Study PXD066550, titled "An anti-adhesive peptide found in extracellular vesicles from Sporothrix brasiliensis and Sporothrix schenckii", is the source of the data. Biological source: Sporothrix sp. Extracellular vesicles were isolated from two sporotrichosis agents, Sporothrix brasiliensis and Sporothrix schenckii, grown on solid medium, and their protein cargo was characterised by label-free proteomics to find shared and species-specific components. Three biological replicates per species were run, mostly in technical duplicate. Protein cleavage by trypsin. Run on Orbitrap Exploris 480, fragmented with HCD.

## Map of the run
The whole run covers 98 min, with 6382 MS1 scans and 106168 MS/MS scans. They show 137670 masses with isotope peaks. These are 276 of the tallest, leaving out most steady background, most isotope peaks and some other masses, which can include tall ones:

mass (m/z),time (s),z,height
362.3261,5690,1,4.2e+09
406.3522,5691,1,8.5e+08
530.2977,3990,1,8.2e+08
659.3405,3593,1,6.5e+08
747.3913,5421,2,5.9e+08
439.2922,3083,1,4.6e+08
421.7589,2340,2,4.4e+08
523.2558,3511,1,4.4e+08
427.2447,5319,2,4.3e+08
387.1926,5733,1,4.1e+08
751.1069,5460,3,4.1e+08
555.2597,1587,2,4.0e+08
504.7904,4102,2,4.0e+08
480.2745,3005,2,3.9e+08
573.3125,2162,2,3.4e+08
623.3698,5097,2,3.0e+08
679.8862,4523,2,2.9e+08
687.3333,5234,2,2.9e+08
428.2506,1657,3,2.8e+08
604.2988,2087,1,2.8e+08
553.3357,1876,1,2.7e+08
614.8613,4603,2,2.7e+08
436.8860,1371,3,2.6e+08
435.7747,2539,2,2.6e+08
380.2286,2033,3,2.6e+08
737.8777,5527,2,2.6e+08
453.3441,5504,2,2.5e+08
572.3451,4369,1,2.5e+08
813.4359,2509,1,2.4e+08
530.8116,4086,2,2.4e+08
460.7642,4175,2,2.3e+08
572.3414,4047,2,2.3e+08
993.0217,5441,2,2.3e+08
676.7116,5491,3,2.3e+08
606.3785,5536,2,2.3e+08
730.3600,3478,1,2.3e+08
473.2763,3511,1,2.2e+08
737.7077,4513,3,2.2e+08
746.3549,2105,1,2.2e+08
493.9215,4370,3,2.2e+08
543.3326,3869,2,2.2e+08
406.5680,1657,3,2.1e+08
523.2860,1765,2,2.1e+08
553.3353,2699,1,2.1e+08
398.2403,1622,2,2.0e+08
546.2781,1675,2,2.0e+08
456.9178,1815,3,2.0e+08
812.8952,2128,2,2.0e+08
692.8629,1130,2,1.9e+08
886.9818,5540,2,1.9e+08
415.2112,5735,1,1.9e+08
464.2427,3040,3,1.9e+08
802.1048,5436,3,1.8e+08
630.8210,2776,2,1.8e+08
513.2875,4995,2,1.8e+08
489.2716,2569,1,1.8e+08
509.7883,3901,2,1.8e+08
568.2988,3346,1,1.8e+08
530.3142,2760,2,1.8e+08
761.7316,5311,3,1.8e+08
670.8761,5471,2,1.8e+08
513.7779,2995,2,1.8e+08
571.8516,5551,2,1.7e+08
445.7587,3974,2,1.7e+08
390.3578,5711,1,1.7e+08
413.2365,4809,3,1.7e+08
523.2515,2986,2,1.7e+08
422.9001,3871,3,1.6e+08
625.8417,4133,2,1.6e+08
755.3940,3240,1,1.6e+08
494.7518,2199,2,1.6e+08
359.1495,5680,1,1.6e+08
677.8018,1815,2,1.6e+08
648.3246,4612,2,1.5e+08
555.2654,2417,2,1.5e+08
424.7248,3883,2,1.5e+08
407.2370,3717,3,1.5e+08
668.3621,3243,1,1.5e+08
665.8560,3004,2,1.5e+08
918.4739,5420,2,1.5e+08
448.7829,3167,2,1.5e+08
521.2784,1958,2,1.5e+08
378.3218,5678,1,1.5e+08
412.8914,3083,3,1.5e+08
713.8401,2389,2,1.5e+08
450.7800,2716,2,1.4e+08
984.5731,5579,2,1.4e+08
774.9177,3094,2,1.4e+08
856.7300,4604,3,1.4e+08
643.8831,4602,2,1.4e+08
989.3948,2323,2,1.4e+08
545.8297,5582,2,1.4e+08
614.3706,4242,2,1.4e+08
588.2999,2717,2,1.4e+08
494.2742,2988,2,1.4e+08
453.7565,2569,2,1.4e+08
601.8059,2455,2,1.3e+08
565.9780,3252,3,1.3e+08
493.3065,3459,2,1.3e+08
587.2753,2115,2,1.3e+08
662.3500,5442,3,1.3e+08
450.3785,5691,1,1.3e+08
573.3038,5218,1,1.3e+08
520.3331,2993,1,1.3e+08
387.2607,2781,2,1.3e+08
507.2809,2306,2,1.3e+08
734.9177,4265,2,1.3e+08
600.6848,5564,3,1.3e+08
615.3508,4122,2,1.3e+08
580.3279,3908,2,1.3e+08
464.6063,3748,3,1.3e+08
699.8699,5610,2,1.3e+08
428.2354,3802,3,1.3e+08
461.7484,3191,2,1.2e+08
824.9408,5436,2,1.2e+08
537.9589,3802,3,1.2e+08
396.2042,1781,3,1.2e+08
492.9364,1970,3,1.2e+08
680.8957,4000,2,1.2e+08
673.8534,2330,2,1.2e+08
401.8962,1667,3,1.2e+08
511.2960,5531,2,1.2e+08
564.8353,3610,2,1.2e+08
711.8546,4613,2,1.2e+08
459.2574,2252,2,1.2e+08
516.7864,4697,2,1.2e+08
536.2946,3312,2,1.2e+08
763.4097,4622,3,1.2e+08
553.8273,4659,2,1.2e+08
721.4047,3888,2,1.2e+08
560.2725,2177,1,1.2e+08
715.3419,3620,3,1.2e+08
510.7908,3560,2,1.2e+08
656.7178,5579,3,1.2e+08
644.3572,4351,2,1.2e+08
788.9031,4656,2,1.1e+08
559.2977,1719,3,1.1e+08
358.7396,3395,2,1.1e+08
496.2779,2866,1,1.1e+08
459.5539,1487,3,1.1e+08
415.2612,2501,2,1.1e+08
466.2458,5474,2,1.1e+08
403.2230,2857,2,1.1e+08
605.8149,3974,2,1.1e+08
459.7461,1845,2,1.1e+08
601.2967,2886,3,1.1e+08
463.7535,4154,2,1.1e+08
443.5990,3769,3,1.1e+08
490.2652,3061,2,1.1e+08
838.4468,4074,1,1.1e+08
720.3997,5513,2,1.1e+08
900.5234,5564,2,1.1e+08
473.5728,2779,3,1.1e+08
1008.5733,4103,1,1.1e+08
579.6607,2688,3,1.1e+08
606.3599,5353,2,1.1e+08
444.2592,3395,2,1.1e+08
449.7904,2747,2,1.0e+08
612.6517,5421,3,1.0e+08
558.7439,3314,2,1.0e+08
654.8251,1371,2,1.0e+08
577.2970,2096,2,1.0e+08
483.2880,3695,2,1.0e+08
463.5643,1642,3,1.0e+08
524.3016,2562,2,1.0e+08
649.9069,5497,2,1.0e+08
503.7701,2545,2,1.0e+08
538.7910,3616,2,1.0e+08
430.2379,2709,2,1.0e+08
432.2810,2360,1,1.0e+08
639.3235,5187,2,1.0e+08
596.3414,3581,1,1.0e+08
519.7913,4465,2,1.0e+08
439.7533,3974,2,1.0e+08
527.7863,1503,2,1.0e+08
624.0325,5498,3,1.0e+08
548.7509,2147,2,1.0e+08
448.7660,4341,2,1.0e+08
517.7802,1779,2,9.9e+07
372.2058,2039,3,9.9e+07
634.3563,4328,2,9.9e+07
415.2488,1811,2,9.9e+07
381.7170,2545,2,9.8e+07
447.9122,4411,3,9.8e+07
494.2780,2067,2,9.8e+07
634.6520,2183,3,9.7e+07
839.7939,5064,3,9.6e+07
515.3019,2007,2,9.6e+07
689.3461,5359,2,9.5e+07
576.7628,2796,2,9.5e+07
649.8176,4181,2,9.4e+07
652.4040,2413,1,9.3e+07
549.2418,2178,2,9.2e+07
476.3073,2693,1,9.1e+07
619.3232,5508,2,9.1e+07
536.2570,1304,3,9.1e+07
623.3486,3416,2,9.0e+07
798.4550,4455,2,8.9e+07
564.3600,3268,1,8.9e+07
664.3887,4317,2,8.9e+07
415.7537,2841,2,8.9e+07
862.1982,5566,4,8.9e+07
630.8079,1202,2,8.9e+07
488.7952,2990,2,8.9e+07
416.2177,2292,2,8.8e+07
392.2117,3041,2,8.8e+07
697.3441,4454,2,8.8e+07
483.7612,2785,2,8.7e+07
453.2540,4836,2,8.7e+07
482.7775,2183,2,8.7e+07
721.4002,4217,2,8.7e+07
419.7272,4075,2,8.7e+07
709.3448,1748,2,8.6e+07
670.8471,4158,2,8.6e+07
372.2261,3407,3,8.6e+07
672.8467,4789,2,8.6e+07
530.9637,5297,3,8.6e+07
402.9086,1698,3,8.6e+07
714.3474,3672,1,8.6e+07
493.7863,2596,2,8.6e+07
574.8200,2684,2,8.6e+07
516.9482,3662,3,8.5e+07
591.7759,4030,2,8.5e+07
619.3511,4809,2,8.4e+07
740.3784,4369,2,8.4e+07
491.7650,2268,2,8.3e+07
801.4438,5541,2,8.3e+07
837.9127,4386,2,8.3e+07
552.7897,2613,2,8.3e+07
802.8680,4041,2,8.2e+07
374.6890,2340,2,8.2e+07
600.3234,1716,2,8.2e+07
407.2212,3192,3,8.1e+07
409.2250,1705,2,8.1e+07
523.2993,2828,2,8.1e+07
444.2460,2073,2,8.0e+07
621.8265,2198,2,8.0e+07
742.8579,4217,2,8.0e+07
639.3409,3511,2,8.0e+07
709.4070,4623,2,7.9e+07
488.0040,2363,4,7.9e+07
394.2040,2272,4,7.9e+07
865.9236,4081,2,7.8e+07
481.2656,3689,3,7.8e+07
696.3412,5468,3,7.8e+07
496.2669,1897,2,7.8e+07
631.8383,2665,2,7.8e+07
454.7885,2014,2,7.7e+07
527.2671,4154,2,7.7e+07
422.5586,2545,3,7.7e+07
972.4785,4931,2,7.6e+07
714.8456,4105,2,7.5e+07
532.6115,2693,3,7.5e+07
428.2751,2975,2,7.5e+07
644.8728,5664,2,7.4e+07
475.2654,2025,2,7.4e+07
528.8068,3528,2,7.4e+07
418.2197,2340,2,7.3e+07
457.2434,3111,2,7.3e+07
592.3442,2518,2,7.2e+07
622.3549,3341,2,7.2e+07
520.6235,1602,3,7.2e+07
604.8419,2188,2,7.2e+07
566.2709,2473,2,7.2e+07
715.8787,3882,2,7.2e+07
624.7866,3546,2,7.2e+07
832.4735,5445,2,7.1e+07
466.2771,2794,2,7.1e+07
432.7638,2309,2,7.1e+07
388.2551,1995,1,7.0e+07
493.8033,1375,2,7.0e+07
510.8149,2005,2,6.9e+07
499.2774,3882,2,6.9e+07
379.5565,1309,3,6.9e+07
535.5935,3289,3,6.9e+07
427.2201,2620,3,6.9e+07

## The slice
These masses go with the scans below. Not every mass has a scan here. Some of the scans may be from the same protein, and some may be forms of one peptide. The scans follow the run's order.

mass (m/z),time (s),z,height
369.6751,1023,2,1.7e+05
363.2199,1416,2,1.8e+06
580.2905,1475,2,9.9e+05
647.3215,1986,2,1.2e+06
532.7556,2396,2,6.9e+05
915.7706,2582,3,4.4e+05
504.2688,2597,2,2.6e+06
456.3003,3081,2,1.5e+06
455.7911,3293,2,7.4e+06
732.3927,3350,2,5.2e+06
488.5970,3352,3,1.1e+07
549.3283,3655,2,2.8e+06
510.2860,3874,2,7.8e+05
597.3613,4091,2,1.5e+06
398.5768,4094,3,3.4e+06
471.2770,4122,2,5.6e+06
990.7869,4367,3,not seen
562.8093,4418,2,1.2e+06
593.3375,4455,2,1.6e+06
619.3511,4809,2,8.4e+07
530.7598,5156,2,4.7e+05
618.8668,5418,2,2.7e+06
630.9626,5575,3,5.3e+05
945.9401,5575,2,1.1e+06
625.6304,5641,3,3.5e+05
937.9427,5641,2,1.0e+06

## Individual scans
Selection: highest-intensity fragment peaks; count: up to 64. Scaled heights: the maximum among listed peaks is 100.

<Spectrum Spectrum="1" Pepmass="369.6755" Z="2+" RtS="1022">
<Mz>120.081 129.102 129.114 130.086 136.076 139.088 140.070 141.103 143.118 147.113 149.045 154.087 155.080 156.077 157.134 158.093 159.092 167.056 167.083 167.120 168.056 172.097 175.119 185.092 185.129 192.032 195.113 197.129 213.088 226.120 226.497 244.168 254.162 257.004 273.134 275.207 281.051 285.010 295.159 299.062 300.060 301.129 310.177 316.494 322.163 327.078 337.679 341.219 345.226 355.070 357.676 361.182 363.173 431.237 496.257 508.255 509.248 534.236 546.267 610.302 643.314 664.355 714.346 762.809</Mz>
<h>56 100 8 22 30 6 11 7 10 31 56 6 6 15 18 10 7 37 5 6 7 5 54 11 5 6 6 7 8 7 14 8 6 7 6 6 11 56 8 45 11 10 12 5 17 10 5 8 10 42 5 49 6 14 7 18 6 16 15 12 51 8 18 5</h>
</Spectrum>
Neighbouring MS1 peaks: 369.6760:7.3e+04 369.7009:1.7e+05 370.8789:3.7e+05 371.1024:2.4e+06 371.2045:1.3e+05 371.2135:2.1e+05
Annotated peaks: no ion series assigned
Top candidate: none found

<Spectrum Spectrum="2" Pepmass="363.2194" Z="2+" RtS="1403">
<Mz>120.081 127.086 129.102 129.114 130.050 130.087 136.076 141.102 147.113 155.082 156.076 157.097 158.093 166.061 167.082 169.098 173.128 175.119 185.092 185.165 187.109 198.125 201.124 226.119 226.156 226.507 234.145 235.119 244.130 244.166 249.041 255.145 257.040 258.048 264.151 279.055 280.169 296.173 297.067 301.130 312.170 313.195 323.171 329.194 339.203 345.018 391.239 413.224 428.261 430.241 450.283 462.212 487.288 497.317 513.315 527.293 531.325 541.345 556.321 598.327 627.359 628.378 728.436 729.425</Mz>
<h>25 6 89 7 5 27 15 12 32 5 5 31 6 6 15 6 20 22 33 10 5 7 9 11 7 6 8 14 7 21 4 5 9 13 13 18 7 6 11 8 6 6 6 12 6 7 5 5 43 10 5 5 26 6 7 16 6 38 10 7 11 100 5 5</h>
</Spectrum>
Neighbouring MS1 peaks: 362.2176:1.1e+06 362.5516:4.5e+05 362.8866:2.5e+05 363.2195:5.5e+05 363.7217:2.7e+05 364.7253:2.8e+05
Annotated peaks: 428.261 -> y4; 541.345 -> y5; 185.092 -> b2; 157.097 -> a2; 175.119 -> y1; 167.082 -> b2-H2O; 329.194 -> y3; 129.114 -> immonium R; 280.169 -> b3-H2O; 158.093 -> y1-NH3; 312.170 -> y3-NH3; 255.145 -> y2-NH3
Top candidate: SPLVGPR
Probability correct: 0.55
Other contenders: none close
From: Lon protease homolog 2, peroxisomal (SEUCBS140593_001411, A0ABP0AXW7, Sporothrix eucalyptigena), if the peptide is right

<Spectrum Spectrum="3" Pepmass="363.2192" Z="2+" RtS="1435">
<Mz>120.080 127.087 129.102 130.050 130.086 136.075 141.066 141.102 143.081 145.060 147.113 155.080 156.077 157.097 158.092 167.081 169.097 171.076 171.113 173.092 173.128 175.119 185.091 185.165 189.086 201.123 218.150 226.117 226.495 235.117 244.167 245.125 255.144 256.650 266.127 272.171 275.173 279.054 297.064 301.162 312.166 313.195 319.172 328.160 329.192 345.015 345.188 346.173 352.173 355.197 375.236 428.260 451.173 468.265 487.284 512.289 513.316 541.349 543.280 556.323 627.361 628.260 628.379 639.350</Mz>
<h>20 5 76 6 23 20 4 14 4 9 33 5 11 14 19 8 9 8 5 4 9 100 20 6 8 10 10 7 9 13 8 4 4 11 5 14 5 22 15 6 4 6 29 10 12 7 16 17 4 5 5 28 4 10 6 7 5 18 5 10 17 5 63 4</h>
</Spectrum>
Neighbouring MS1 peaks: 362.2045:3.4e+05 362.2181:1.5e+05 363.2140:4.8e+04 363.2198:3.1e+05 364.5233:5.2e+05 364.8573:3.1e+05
Annotated peaks: 175.119 -> y1; 428.260 -> y4; 185.091 -> b2; 158.092 -> y1-NH3; 541.349 -> y5; 157.097 -> a2; 272.171 -> y2; 329.192 -> y3; 167.081 -> b2-H2O; 255.144 -> y2-NH3; 312.166 -> y3-NH3
Top candidate: SPLVGPR
Probability correct: 0.80
Other contenders: none close
From: Lon protease homolog 2, peroxisomal (SEUCBS140593_001411, A0ABP0AXW7, Sporothrix eucalyptigena), if the peptide is right

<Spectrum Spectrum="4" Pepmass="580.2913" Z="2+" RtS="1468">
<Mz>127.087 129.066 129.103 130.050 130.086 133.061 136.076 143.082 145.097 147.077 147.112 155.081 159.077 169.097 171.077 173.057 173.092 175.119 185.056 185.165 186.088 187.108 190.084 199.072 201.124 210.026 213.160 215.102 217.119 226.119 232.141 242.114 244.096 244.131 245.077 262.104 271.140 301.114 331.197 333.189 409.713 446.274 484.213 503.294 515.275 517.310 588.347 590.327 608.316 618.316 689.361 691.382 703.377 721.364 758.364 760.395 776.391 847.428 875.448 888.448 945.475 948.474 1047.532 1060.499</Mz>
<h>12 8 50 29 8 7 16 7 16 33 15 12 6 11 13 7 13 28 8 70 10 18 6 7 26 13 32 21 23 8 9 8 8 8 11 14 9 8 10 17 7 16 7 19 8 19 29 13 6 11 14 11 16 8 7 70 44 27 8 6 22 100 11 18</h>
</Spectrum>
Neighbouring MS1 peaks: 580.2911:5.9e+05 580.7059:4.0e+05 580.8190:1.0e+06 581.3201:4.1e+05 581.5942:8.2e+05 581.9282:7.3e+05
Annotated peaks: 760.395 -> y8; 588.347 -> y6; 175.119 -> y1; 945.475 -> y10; 215.102 -> b2; 517.310 -> y5; 187.108 -> a2; 1060.499 -> y11; 333.189 -> y3; 446.274 -> y4; 703.377 -> y7; 232.141 -> y2; 301.114 -> int(DGQ); 244.131 -> a3; 888.448 -> y9
Top candidate: VDGQGDAALTGR
Probability correct: 0.99
Other contenders: none close
From: Mdj1 protein (MDJ1, A0ABP0D016, Sporothrix eucalyptigena)

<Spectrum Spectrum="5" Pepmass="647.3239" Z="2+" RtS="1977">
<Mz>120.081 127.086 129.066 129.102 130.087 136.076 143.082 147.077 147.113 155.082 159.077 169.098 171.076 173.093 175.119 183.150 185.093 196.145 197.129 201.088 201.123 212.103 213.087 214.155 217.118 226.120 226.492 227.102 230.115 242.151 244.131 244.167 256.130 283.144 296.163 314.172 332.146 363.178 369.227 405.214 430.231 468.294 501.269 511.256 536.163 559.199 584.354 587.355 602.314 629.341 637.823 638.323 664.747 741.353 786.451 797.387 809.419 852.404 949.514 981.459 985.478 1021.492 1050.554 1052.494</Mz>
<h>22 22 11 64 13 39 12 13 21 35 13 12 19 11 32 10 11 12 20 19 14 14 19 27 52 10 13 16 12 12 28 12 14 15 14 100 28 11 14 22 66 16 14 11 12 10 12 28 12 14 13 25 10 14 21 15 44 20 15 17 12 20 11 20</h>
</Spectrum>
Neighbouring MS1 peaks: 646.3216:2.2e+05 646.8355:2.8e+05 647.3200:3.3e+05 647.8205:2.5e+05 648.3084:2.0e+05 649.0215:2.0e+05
Annotated peaks: 314.172 -> int(LAE); 430.231 -> y4; 129.102 -> y1-H2O; 136.076 -> immonium Y; 214.155 -> a2; 638.323 -> parent-H2O++; 147.113 -> y1; 852.404 -> y8; 1052.494 -> y10; 981.459 -> y9; 296.163 -> b3-NH3; 501.269 -> y5; 130.087 -> y1-NH3; 242.151 -> b2; 602.314 -> y6; 511.256 -> b5-H2O; 226.120 -> int(APG)
Top candidate: QLAESYTAPGEK
Probability correct: 0.99
Other contenders: none close
From: Solute carrier family 25 (Mitochondrial citrate transporter), member 1 (SEUCBS140593_010209, A0ABP0D286, Sporothrix eucalyptigena)

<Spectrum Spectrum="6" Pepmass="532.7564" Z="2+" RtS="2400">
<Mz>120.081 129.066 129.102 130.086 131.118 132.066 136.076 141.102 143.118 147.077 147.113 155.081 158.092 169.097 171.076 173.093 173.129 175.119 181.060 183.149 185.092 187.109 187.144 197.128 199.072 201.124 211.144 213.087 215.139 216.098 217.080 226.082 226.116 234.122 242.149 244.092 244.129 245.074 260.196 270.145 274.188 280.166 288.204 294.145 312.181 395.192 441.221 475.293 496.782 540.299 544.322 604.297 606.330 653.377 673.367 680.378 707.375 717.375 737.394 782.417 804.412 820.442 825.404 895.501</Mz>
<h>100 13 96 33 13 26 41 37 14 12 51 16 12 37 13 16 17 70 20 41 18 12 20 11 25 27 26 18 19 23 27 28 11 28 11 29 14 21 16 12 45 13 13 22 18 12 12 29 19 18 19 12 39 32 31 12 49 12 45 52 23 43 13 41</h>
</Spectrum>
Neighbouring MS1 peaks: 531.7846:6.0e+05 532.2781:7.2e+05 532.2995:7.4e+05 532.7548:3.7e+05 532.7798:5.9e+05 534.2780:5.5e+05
Annotated peaks: 120.081 -> immonium F; 175.119 -> y1; 820.442 -> y6; 673.367 -> y5; 217.080 -> a2; 245.074 -> b2; 544.322 -> y4; 288.204 -> y2; 158.092 -> y1-NH3
Top candidate: DEFEQQLR
Probability correct: 0.80
Other contenders: none close
From: Sporulation protein rmd1 (RMD1, A0ABP0BWJ1, Sporothrix eucalyptigena), if the peptide is right

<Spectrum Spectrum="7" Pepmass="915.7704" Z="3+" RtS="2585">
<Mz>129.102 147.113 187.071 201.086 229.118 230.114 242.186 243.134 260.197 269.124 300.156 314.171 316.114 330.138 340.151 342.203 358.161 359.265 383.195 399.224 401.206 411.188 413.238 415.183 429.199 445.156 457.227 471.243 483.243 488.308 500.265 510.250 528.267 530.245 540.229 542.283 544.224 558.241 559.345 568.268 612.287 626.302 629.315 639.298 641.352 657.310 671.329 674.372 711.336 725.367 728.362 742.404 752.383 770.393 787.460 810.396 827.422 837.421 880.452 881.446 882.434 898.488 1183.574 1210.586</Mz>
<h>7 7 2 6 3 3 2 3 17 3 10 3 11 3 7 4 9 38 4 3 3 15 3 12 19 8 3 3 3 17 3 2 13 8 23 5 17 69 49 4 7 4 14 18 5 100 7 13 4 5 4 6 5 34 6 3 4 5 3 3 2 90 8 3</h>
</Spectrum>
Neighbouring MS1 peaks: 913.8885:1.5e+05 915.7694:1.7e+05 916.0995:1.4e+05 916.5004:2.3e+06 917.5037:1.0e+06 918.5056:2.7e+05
Annotated peaks: no ion series assigned
Top candidate: unassigned

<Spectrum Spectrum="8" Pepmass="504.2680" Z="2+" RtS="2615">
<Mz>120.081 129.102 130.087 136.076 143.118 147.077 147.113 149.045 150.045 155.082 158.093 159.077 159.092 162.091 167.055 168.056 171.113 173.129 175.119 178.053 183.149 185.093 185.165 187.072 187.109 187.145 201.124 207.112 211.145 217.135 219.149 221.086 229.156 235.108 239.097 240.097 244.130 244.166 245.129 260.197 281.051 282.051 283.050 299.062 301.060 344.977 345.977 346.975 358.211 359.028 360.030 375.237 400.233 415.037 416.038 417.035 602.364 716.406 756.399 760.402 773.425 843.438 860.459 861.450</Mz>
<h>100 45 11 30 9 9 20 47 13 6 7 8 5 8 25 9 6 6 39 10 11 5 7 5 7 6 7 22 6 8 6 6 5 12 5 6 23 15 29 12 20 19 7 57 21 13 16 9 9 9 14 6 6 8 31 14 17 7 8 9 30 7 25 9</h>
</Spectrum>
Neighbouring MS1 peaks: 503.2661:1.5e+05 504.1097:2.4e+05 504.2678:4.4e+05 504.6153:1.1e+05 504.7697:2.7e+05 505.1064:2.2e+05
Annotated peaks: 120.081 -> immonium F; 175.119 -> y1; 773.425 -> y8; 860.459 -> y9; 207.112 -> a2; 602.364 -> y6; 235.108 -> b2; 358.211 -> y3-NH3; 756.399 -> y8-NH3; 158.093 -> y1-NH3; 843.438 -> y9-NH3; 716.406 -> y7; 375.237 -> y3
Top candidate: FSGNGGLSLR
Probability correct: 0.99
Other contenders: none close
From: DUF5672 domain-containing protein (SEUCBS140593_009829, A0ABP0CY48, Sporothrix eucalyptigena)

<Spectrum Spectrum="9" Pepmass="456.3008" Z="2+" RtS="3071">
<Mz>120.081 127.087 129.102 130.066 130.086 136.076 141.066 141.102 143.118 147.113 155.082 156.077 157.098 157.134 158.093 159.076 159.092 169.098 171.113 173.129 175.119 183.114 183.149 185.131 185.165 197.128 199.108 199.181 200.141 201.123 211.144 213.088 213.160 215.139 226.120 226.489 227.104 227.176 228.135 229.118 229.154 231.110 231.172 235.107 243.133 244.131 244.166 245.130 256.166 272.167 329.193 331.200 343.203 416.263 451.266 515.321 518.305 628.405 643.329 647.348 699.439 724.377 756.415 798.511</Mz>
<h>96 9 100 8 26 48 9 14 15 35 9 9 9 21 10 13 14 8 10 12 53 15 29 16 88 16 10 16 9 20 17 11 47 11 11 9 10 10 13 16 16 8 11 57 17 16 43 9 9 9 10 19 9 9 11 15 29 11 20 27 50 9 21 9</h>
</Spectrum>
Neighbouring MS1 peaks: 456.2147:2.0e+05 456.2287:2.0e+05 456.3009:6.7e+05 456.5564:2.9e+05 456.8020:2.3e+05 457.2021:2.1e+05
Annotated peaks: 129.102 -> y1-H2O; 244.166 -> y2; 147.113 -> y1; 130.086 -> y1-NH3; 331.200 -> y3; 143.118 -> a2; 515.321 -> y5; 628.405 -> y6; 171.113 -> b2
Top candidate: GILLALSPK
Probability correct: 0.85
Other contenders: none close
From: tRNA(Phe) (4-demethylwyosine(37)-C(7)) aminocarboxypropyltransferase (TRM12, A0ABP0D2N1, Sporothrix epigloea)

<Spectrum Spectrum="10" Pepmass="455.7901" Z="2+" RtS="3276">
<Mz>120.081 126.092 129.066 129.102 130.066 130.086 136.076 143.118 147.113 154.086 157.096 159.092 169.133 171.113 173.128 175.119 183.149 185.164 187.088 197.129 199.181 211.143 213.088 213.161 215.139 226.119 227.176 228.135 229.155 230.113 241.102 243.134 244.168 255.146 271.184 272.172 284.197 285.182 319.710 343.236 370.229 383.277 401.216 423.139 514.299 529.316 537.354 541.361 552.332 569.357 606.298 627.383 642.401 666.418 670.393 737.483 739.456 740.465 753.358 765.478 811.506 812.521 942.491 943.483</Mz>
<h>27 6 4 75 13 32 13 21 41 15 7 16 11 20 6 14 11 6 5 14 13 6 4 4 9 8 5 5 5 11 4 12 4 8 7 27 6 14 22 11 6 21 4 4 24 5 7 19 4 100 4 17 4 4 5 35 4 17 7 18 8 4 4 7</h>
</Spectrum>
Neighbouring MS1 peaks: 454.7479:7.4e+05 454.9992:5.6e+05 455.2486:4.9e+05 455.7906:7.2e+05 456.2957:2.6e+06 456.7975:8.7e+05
Annotated peaks: 272.172 -> y2; 514.299 -> y4; 143.118 -> a2; 171.113 -> b2; 740.465 -> y6; 627.383 -> y5; 175.119 -> y1; 255.146 -> y2-NH3; 811.506 -> y7; 284.197 -> b3; 401.216 -> y3
Top candidate: VALIIEPR
Probability correct: 0.99
Other contenders: none close
From: DUF5672 domain-containing protein (SEUCBS140593_009829, A0ABP0CY48, Sporothrix eucalyptigena)

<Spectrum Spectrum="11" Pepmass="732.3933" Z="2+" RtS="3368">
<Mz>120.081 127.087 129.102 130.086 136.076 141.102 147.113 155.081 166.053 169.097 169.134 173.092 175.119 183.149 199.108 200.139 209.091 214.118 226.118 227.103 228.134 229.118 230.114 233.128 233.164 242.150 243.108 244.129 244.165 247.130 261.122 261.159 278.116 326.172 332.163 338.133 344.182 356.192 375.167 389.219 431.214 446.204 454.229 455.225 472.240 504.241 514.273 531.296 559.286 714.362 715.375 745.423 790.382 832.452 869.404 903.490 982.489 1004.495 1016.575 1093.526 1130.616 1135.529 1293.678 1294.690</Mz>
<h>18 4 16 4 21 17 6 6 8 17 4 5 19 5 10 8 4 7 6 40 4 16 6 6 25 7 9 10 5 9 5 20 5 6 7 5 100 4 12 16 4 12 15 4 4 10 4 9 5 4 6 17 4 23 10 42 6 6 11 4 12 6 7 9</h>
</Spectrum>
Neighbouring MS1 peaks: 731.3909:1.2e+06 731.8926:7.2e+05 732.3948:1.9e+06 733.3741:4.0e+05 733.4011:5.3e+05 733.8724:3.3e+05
Annotated peaks: 903.490 -> y9; 832.452 -> y8; 136.076 -> immonium Y; 175.119 -> y1; 169.097 -> b2; 745.423 -> y7; 141.102 -> a2; 375.167 -> int(PYN); 446.204 -> b4; 1130.616 -> y11; 1016.575 -> y10; 1294.690 -> y12 isotope; 531.296 -> a5; 1293.678 -> y12; 332.163 -> b3; 559.286 -> b5
Top candidate: APYNIASPTSTLAR at M+2
Probability correct: 0.99
Other contenders: none close
From: histidinol-phosphate transaminase (HIS5, A0ABP0ARG7, Sporothrix eucalyptigena)

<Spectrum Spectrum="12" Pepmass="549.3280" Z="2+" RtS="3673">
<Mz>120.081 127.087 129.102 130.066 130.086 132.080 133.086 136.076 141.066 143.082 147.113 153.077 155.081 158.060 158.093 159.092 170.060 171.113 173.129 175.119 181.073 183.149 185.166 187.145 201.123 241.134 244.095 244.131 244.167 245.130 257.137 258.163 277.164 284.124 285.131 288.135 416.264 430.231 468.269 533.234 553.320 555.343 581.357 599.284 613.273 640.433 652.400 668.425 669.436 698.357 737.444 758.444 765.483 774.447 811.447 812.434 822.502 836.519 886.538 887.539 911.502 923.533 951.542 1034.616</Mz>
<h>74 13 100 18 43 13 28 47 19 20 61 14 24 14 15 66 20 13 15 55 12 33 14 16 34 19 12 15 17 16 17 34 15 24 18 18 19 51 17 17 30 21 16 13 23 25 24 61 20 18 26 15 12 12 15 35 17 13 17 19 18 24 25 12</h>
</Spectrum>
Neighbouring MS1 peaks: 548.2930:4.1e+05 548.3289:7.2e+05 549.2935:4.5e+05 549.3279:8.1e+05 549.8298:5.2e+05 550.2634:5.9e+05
Annotated peaks: 129.102 -> y1-H2O; 159.092 -> immonium W; 147.113 -> y1; 668.425 -> b5; 430.231 -> y4; 130.086 -> y1-NH3; 951.542 -> b8; 640.433 -> a5; 284.124 -> int(PGE); 923.533 -> y8-H2O; 555.343 -> b4; 822.502 -> b7; 811.447 -> y7-NH3; 765.483 -> b6
Top candidate: RLWVLPGEK
Probability correct: 0.65
Other contenders: none close
From: DUF5672 domain-containing protein (SEUCBS140593_009829, A0ABP0CY48, Sporothrix eucalyptigena), if the peptide is right
Probable second peptide in the scan: HFVNDPTALVHAGLR (3+), giving 175.119 -> y1; 416.264 -> y4; 553.320 -> y5; 613.273 -> b5; 836.519 -> y8; 1034.616 -> y10

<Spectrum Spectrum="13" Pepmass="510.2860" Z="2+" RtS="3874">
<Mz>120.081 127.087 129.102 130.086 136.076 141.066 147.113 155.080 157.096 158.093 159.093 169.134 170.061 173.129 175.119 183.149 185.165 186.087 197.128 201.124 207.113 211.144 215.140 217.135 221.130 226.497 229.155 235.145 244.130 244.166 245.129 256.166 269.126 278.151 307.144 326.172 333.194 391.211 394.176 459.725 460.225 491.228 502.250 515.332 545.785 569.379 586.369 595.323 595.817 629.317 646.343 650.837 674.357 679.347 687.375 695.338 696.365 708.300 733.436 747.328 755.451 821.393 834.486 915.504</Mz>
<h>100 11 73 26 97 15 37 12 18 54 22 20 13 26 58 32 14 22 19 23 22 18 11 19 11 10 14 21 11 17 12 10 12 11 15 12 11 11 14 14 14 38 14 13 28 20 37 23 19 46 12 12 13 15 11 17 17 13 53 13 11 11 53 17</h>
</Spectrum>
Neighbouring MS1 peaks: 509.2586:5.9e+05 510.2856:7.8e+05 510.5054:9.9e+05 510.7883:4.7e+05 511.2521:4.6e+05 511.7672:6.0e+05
Annotated peaks: 120.081 -> immonium F; 175.119 -> y1; 158.093 -> a2; 733.436 -> y6; 834.486 -> y7; 586.369 -> y5; 186.087 -> b2; 515.332 -> y4; 269.126 -> b3-H2O
Top candidate: NATFANILR
Probability correct: 0.99
Other contenders: none close
From: non-specific serine/threonine protein kinase (NRC2, A0ABP0C3S6, Sporothrix eucalyptigena)

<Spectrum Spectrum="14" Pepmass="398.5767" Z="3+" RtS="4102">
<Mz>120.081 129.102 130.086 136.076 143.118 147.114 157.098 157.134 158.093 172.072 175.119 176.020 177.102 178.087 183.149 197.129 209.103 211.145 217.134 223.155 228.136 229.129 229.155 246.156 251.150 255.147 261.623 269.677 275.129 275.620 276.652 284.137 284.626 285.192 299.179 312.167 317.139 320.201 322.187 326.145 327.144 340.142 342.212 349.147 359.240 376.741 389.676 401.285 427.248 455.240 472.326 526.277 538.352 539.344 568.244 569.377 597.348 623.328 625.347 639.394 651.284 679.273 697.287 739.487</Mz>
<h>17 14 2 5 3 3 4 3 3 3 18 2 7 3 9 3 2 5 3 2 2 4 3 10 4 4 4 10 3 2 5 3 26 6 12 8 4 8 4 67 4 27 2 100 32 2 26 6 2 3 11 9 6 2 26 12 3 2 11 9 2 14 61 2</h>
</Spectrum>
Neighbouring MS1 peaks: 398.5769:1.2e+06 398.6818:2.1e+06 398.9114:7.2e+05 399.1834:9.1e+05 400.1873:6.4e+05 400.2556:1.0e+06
Annotated peaks: 359.240 -> y3; 175.119 -> y1; 120.081 -> immonium F; 569.377 -> y5; 472.326 -> y4; 625.347 -> b6; 246.156 -> y2; 526.277 -> b5; 177.102 -> a2; 285.192 -> y5++; 229.129 -> y2-NH3; 322.187 -> int(LHA); 158.093 -> y1-NH3; 455.240 -> b4; 597.348 -> a6; 739.487 -> y7; 427.248 -> a4; 342.212 -> y3-NH3
Top candidate: GFLHAVPIIAR
Probability correct: 0.99
Other contenders: none close
From: Solute carrier family 25 (Mitochondrial citrate transporter), member 1 (SEUCBS140593_010209, A0ABP0D286, Sporothrix eucalyptigena)

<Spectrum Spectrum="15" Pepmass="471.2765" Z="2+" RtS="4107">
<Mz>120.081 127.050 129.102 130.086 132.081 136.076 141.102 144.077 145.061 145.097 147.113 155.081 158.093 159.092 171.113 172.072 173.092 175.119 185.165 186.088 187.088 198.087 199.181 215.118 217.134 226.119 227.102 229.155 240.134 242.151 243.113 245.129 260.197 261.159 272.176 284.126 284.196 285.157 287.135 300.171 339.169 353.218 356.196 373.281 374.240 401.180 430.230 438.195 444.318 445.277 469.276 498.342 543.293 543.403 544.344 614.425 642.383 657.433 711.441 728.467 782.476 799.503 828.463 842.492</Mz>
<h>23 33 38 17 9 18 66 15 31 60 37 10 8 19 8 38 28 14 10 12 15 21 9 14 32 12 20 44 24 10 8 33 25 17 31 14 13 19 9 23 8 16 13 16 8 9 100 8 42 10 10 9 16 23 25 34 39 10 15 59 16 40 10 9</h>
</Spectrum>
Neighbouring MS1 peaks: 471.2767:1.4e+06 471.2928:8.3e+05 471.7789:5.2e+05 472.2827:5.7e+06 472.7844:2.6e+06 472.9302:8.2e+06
Annotated peaks: 430.230 -> y4; 642.383 -> y6; 129.102 -> y1-H2O; 147.113 -> y1; 272.176 -> a2; 300.171 -> b2; 159.092 -> immonium W; 130.086 -> y1-NH3; 828.463 -> y7
Top candidate: LWVLPGEK
Probability correct: 0.98
Other contenders: none close
From: DUF5672 domain-containing protein (SEUCBS140593_009829, A0ABP0CY48, Sporothrix eucalyptigena)

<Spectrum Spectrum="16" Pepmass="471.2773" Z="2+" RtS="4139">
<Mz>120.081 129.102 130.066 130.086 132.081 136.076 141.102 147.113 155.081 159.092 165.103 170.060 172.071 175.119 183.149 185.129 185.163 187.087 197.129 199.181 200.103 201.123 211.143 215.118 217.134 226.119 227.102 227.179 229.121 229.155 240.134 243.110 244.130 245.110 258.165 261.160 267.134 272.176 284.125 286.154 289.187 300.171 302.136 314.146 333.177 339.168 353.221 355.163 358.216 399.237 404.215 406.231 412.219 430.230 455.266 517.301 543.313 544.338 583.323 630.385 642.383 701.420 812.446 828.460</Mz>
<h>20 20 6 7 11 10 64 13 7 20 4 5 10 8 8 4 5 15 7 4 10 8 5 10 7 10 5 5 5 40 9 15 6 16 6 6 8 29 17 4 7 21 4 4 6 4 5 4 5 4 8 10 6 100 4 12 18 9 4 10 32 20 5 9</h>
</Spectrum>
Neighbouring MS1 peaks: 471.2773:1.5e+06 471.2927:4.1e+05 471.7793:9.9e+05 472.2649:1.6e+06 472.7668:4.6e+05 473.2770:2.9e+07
Same precursor as scan 15. Shared peaks include scan 15's b2, y1, y4, y6 and y7.
Annotated peaks: 430.230 -> y4; 642.383 -> y6; 272.176 -> a2; 300.171 -> b2; 129.102 -> y1-H2O; 159.092 -> immonium W; 543.313 -> y5; 284.125 -> int(PGE); 147.113 -> y1; 828.460 -> y7; 130.086 -> y1-NH3; 333.177 -> y3; 412.219 -> y4-H2O; 399.237 -> b3
Top candidate: LWVLPGEK
Probability correct: 0.99
Other contenders: none close
From: DUF5672 domain-containing protein (SEUCBS140593_009829, A0ABP0CY48, Sporothrix eucalyptigena)

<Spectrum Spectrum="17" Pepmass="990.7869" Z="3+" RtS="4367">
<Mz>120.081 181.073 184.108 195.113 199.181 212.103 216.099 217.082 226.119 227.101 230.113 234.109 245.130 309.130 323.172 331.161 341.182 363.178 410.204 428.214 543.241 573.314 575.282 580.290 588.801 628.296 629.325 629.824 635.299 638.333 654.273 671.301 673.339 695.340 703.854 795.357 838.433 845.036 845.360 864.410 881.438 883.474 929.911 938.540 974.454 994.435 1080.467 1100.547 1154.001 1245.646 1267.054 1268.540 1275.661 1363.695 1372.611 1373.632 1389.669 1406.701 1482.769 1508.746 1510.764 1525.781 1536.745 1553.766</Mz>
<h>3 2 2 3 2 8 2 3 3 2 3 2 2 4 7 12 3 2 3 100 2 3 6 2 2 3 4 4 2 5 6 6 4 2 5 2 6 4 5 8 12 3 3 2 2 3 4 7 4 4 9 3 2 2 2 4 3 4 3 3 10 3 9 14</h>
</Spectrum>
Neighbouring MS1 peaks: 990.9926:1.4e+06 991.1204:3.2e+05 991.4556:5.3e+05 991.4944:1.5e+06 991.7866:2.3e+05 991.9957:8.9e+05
Annotated peaks: no ion series assigned
Top candidate: unknown

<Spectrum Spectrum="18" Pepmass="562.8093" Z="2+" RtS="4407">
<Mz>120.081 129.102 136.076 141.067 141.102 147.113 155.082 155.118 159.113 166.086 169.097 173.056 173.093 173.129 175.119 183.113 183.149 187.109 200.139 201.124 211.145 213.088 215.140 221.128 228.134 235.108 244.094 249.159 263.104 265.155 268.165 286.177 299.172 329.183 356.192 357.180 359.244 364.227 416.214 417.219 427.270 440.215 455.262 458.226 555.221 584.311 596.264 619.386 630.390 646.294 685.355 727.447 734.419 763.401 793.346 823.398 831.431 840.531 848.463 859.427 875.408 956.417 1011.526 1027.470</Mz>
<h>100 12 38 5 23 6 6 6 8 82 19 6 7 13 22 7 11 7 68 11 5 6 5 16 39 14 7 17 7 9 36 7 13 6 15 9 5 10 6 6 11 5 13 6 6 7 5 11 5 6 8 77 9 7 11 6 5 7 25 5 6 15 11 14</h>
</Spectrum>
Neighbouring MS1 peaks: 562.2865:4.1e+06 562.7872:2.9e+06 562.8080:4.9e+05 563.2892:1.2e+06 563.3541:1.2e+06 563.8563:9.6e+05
Annotated peaks: 120.081 -> immonium F; 136.076 -> immonium Y; 848.463 -> y7; 175.119 -> y1; 249.159 -> a2; 1011.526 -> y8; 619.386 -> y5; 734.419 -> y6; 359.244 -> y3; 831.431 -> y7-NH3
Top candidate: IYNDFIALR
Probability correct: 0.99
Other contenders: none close
From: Sporulation protein rmd1 (RMD1, A0ABP0BWJ1, Sporothrix eucalyptigena)

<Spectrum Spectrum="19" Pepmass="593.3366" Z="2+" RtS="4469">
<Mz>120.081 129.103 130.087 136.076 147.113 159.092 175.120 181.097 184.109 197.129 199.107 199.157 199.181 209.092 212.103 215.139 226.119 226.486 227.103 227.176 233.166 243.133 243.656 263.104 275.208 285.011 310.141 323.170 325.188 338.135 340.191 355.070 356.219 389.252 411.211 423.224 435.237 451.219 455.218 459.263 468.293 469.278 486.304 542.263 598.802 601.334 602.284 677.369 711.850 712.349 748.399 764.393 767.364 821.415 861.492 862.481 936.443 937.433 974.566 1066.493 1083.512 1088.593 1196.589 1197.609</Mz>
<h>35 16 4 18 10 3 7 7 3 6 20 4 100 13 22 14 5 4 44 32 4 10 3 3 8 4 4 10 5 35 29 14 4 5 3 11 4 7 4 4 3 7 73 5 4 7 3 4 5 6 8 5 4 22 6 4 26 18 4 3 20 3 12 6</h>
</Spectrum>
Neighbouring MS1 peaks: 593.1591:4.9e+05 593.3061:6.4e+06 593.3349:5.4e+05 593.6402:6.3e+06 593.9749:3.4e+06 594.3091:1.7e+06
Annotated peaks: 212.103 -> b2; 136.076 -> immonium Y; 748.399 -> y6; 175.120 -> y1; 861.492 -> y7; 325.188 -> b3; 974.566 -> y8; 677.369 -> y5; 435.237 -> y3; 184.109 -> a2; 1088.593 -> y9
Top candidate: PNILALEPYR
Probability correct: 0.85
Other contenders: none close
From: histidinol-phosphate transaminase (HIS5, A0ABP0ARG7, Sporothrix eucalyptigena)

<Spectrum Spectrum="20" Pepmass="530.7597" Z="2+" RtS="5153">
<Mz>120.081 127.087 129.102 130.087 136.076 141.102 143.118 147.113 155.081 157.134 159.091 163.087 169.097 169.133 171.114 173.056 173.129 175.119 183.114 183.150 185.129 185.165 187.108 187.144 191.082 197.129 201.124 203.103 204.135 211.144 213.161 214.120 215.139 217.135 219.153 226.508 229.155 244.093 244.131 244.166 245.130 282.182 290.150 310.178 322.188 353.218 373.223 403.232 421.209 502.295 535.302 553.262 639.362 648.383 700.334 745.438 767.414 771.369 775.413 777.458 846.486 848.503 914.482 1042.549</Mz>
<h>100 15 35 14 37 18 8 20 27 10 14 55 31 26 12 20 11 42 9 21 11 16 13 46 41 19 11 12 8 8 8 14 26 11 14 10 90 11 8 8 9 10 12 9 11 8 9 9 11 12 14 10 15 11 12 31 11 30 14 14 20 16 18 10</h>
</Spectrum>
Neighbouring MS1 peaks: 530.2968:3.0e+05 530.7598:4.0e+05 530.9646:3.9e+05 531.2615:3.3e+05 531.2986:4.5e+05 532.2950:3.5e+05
Annotated peaks: 120.081 -> immonium F; 163.087 -> a1; 191.082 -> b1; 136.076 -> immonium Y; 129.102 -> y1-H2O; 771.369 -> y6; 147.113 -> y1; 130.087 -> y1-NH3; 290.150 -> b2; 700.334 -> y5; 421.209 -> y3-NH3; 553.262 -> y4; 310.178 -> y2
Top candidate: (carb)-FVAFDQYK
Probability correct: 0.90
Other contenders: none close
From: Solute carrier family 25 (Mitochondrial citrate transporter), member 1 (SEUCBS140593_010209, A0ABP0D286, Sporothrix eucalyptigena)

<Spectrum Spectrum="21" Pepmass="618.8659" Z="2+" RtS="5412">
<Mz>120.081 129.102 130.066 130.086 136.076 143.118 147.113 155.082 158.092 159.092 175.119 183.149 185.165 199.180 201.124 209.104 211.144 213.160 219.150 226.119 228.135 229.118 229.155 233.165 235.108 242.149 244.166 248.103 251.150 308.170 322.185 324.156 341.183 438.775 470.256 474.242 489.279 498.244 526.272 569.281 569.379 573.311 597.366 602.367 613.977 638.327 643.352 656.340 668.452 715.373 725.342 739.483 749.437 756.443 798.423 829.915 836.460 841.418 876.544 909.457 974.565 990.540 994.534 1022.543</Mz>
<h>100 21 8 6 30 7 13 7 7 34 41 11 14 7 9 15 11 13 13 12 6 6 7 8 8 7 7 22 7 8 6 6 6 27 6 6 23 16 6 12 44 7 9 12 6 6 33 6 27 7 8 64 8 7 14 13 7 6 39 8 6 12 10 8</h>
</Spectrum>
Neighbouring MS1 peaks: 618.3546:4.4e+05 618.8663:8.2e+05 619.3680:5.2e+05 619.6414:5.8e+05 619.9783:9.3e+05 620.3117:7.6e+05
Against scan 14, the neutral mass is about 43.01 Da heavier. Shared peaks include scan 14's y1, y5 and y7. Moved by the same mass: that scan's b4 to 498.244, b5 to 569.281.
Annotated peaks: 120.081 -> immonium F; 739.483 -> y7; 569.379 -> y5; 175.119 -> y1; 876.544 -> y8; 668.452 -> y6; 438.775 -> y8++; 248.103 -> b2; 498.244 -> b4; 209.104 -> int(HA); 569.281 -> b5; 183.149 -> int(PI-CO); 211.144 -> int(PI); 308.170 -> int(HAV); 251.150 -> int(LH); 158.092 -> y1-NH3; 322.185 -> int(LHA)
Top candidate: (carb)-GFLHAVPIIAR
Probability correct: 0.85
Other contenders: none close
From: Solute carrier family 25 (Mitochondrial citrate transporter), member 1 (SEUCBS140593_010209, A0ABP0D286, Sporothrix eucalyptigena)

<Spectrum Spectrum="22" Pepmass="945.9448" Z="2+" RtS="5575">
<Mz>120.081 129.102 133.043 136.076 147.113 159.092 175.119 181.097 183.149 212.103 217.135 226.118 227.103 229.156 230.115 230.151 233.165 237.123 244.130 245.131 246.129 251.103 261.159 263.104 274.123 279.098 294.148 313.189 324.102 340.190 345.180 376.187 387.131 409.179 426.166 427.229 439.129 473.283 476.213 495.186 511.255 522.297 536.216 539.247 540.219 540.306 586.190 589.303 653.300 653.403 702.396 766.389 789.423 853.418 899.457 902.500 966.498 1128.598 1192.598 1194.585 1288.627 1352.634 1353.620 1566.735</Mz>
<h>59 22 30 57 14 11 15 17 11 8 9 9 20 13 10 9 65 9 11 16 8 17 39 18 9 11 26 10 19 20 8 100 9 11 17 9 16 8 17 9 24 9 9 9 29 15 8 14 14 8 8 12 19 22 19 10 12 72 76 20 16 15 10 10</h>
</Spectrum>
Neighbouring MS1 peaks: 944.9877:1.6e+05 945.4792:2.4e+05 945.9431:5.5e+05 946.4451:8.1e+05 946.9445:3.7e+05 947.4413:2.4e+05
Annotated peaks: 376.187 -> b3; 1192.598 -> y10; 1128.598 -> y10-CH4SO; 233.165 -> a2; 120.081 -> immonium F; 136.076 -> immonium Y; 261.159 -> b2; 133.043 -> immonium C(cam); 540.219 -> y4; 294.148 -> y2; 511.255 -> a4; 853.418 -> y7; 129.102 -> y1-H2O; 227.103 -> int(PE); 340.190 -> int(PEL); 789.423 -> y7-CH4SO; 324.102 -> int(YC(cam)); 263.104 -> int(FD); 251.103 -> int(DY-CO); 426.166 -> int(FDY); 439.129 -> int(DYC(cam)); 1288.627 -> y11-CH4SO; 245.131 -> int(IM); 540.306 -> int(PELSL); 1352.634 -> y11; 653.300 -> y5; 147.113 -> y1; 589.303 -> y5-CH4SO; 966.498 -> y8; 766.389 -> y6; 409.179 -> y3; 279.098 -> int(DY); 902.500 -> y8-CH4SO; 387.131 -> int(C(cam)PE); 230.151 -> y2-CH4SO; 539.247 -> b4; 217.135 -> int(IM-CO); 345.180 -> y3-CH4SO
Top candidate: IFDYC(cam)PELSLIMDM(ox)K
Probability correct: 0.90
Other contenders: none close
From: DUF5672 domain-containing protein (SEUCBS140593_009829, A0ABP0CY48, Sporothrix eucalyptigena)

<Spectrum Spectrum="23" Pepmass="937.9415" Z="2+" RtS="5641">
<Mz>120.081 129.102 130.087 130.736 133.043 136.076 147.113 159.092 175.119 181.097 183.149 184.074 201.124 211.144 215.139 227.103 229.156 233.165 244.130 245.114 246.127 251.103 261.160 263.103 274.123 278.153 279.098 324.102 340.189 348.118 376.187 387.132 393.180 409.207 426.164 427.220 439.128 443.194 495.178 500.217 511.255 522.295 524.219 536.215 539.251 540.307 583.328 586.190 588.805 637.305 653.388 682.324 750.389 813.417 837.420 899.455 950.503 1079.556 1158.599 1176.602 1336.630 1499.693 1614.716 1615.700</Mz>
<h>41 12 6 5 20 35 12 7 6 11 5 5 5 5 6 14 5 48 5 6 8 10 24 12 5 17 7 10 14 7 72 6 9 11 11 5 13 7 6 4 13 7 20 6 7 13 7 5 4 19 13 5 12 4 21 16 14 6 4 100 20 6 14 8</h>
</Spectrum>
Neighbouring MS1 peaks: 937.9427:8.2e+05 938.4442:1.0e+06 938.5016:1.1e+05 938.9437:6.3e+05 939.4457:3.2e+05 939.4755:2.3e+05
Compared with scan 22, this peptide measures about 16.01 Da lighter. Shared peaks include that scan's b2, b3, b4 and y1. Moved by the same mass: that scan's y3 to 393.180, y4 to 524.219, y5 to 637.305, y6 to 750.389, y7 to 837.420.
Annotated peaks: 1176.602 -> y10; 376.187 -> b3; 233.165 -> a2; 120.081 -> immonium F; 136.076 -> immonium Y; 261.160 -> b2; 837.420 -> y7; 1336.630 -> y11; 524.219 -> y4; 133.043 -> immonium C(cam); 637.305 -> y5; 278.153 -> y2; 227.103 -> int(PE); 950.503 -> y8; 340.189 -> int(PEL); 1614.716 -> y13; 511.255 -> a4; 439.128 -> int(DYC(cam)); 653.388 -> int(PELSLI); 750.389 -> y6; 263.103 -> int(FD); 129.102 -> y1-H2O; 147.113 -> y1; 426.164 -> int(FDY); 251.103 -> int(DY-CO); 324.102 -> int(YC(cam)); 393.180 -> y3; 539.251 -> b4; 279.098 -> int(DY); 1499.693 -> y12; 1079.556 -> y9; 387.132 -> int(C(cam)PE); 130.087 -> y1-NH3; 201.124 -> int(LS); 427.220 -> int(PELS); 1158.599 -> y10-H2O; 588.805 -> y10++; 500.217 -> int(C(cam)PEL)
Top candidate: IFDYC(cam)PELSLIMDMK
Probability correct: 0.99
Other contenders: none close
From: DUF5672 domain-containing protein (SEUCBS140593_009829, A0ABP0CY48, Sporothrix eucalyptigena)

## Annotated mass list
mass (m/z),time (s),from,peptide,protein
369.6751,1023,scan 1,unassigned,-
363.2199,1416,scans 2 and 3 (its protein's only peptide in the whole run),SPLVGPR (uncertain),"Lon protease homolog 2, peroxisomal (A0ABP0AXW7), if the peptide is right (rests on one peptide)"
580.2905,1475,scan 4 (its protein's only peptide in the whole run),VDGQGDAALTGR,MDJ1 (rests on one peptide)
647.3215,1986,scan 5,QLAESYTAPGEK,"Solute carrier family 25 (Mitochondrial citrate transporter), member 1 (A0ABP0D286)"
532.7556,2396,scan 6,DEFEQQLR (uncertain),"RMD1, if the peptide is right"
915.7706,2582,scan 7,unassigned,-
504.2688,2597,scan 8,FSGNGGLSLR,DUF5672 domain-containing protein (A0ABP0CY48)
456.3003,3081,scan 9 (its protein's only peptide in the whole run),GILLALSPK,TRM12 (rests on one peptide)
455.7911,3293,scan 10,VALIIEPR,DUF5672 domain-containing protein (A0ABP0CY48)
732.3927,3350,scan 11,APYNIASPTSTLAR at M+2,HIS5
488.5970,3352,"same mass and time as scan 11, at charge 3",APYNIASPTSTLAR at M+2,HIS5
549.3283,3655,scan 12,RLWVLPGEK (uncertain),"DUF5672 domain-containing protein (A0ABP0CY48), if the peptide is right"
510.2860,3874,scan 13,NATFANILR,NRC2
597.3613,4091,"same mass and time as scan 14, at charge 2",GFLHAVPIIAR,"Solute carrier family 25 (Mitochondrial citrate transporter), member 1 (A0ABP0D286)"
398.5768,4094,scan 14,GFLHAVPIIAR,"Solute carrier family 25 (Mitochondrial citrate transporter), member 1 (A0ABP0D286)"
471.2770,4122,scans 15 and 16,LWVLPGEK,DUF5672 domain-containing protein (A0ABP0CY48)
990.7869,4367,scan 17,unassigned,-
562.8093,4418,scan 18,IYNDFIALR,RMD1
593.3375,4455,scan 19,PNILALEPYR,HIS5
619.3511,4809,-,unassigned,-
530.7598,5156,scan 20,(carb)-FVAFDQYK,"Solute carrier family 25 (Mitochondrial citrate transporter), member 1 (A0ABP0D286)"
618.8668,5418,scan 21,(carb)-GFLHAVPIIAR,"Solute carrier family 25 (Mitochondrial citrate transporter), member 1 (A0ABP0D286)"
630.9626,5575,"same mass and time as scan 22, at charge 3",IFDYC(cam)PELSLIMDM(ox)K,DUF5672 domain-containing protein (A0ABP0CY48)
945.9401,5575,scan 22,IFDYC(cam)PELSLIMDM(ox)K,DUF5672 domain-containing protein (A0ABP0CY48)
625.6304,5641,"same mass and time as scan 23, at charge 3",IFDYC(cam)PELSLIMDMK,DUF5672 domain-containing protein (A0ABP0CY48)
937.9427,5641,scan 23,IFDYC(cam)PELSLIMDMK,DUF5672 domain-containing protein (A0ABP0CY48)

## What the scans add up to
- Scans 5, 14, 20 and 21: 3 peptides of Solute carrier family 25 (Mitochondrial citrate transporter), member 1 (SEUCBS140593_010209, A0ABP0D286, Sporothrix eucalyptigena). These scans cover residues 90-97, 151-161 and 195-206 of its 304 residues.
- Scans 8, 10, 15, 16, 22 and 23: 4 peptides of DUF5672 domain-containing protein (SEUCBS140593_009829, A0ABP0CY48, Sporothrix eucalyptigena). These scans cover residues 79-86, 208-217, 246-253 and 297-311 of its 411 residues. Scan 12 may belong here too.
- Scans 11 and 19: 2 peptides of histidinol-phosphate transaminase (HIS5, A0ABP0ARG7, Sporothrix eucalyptigena). These scans cover residues 13-22 and 279-292 of its 409 residues.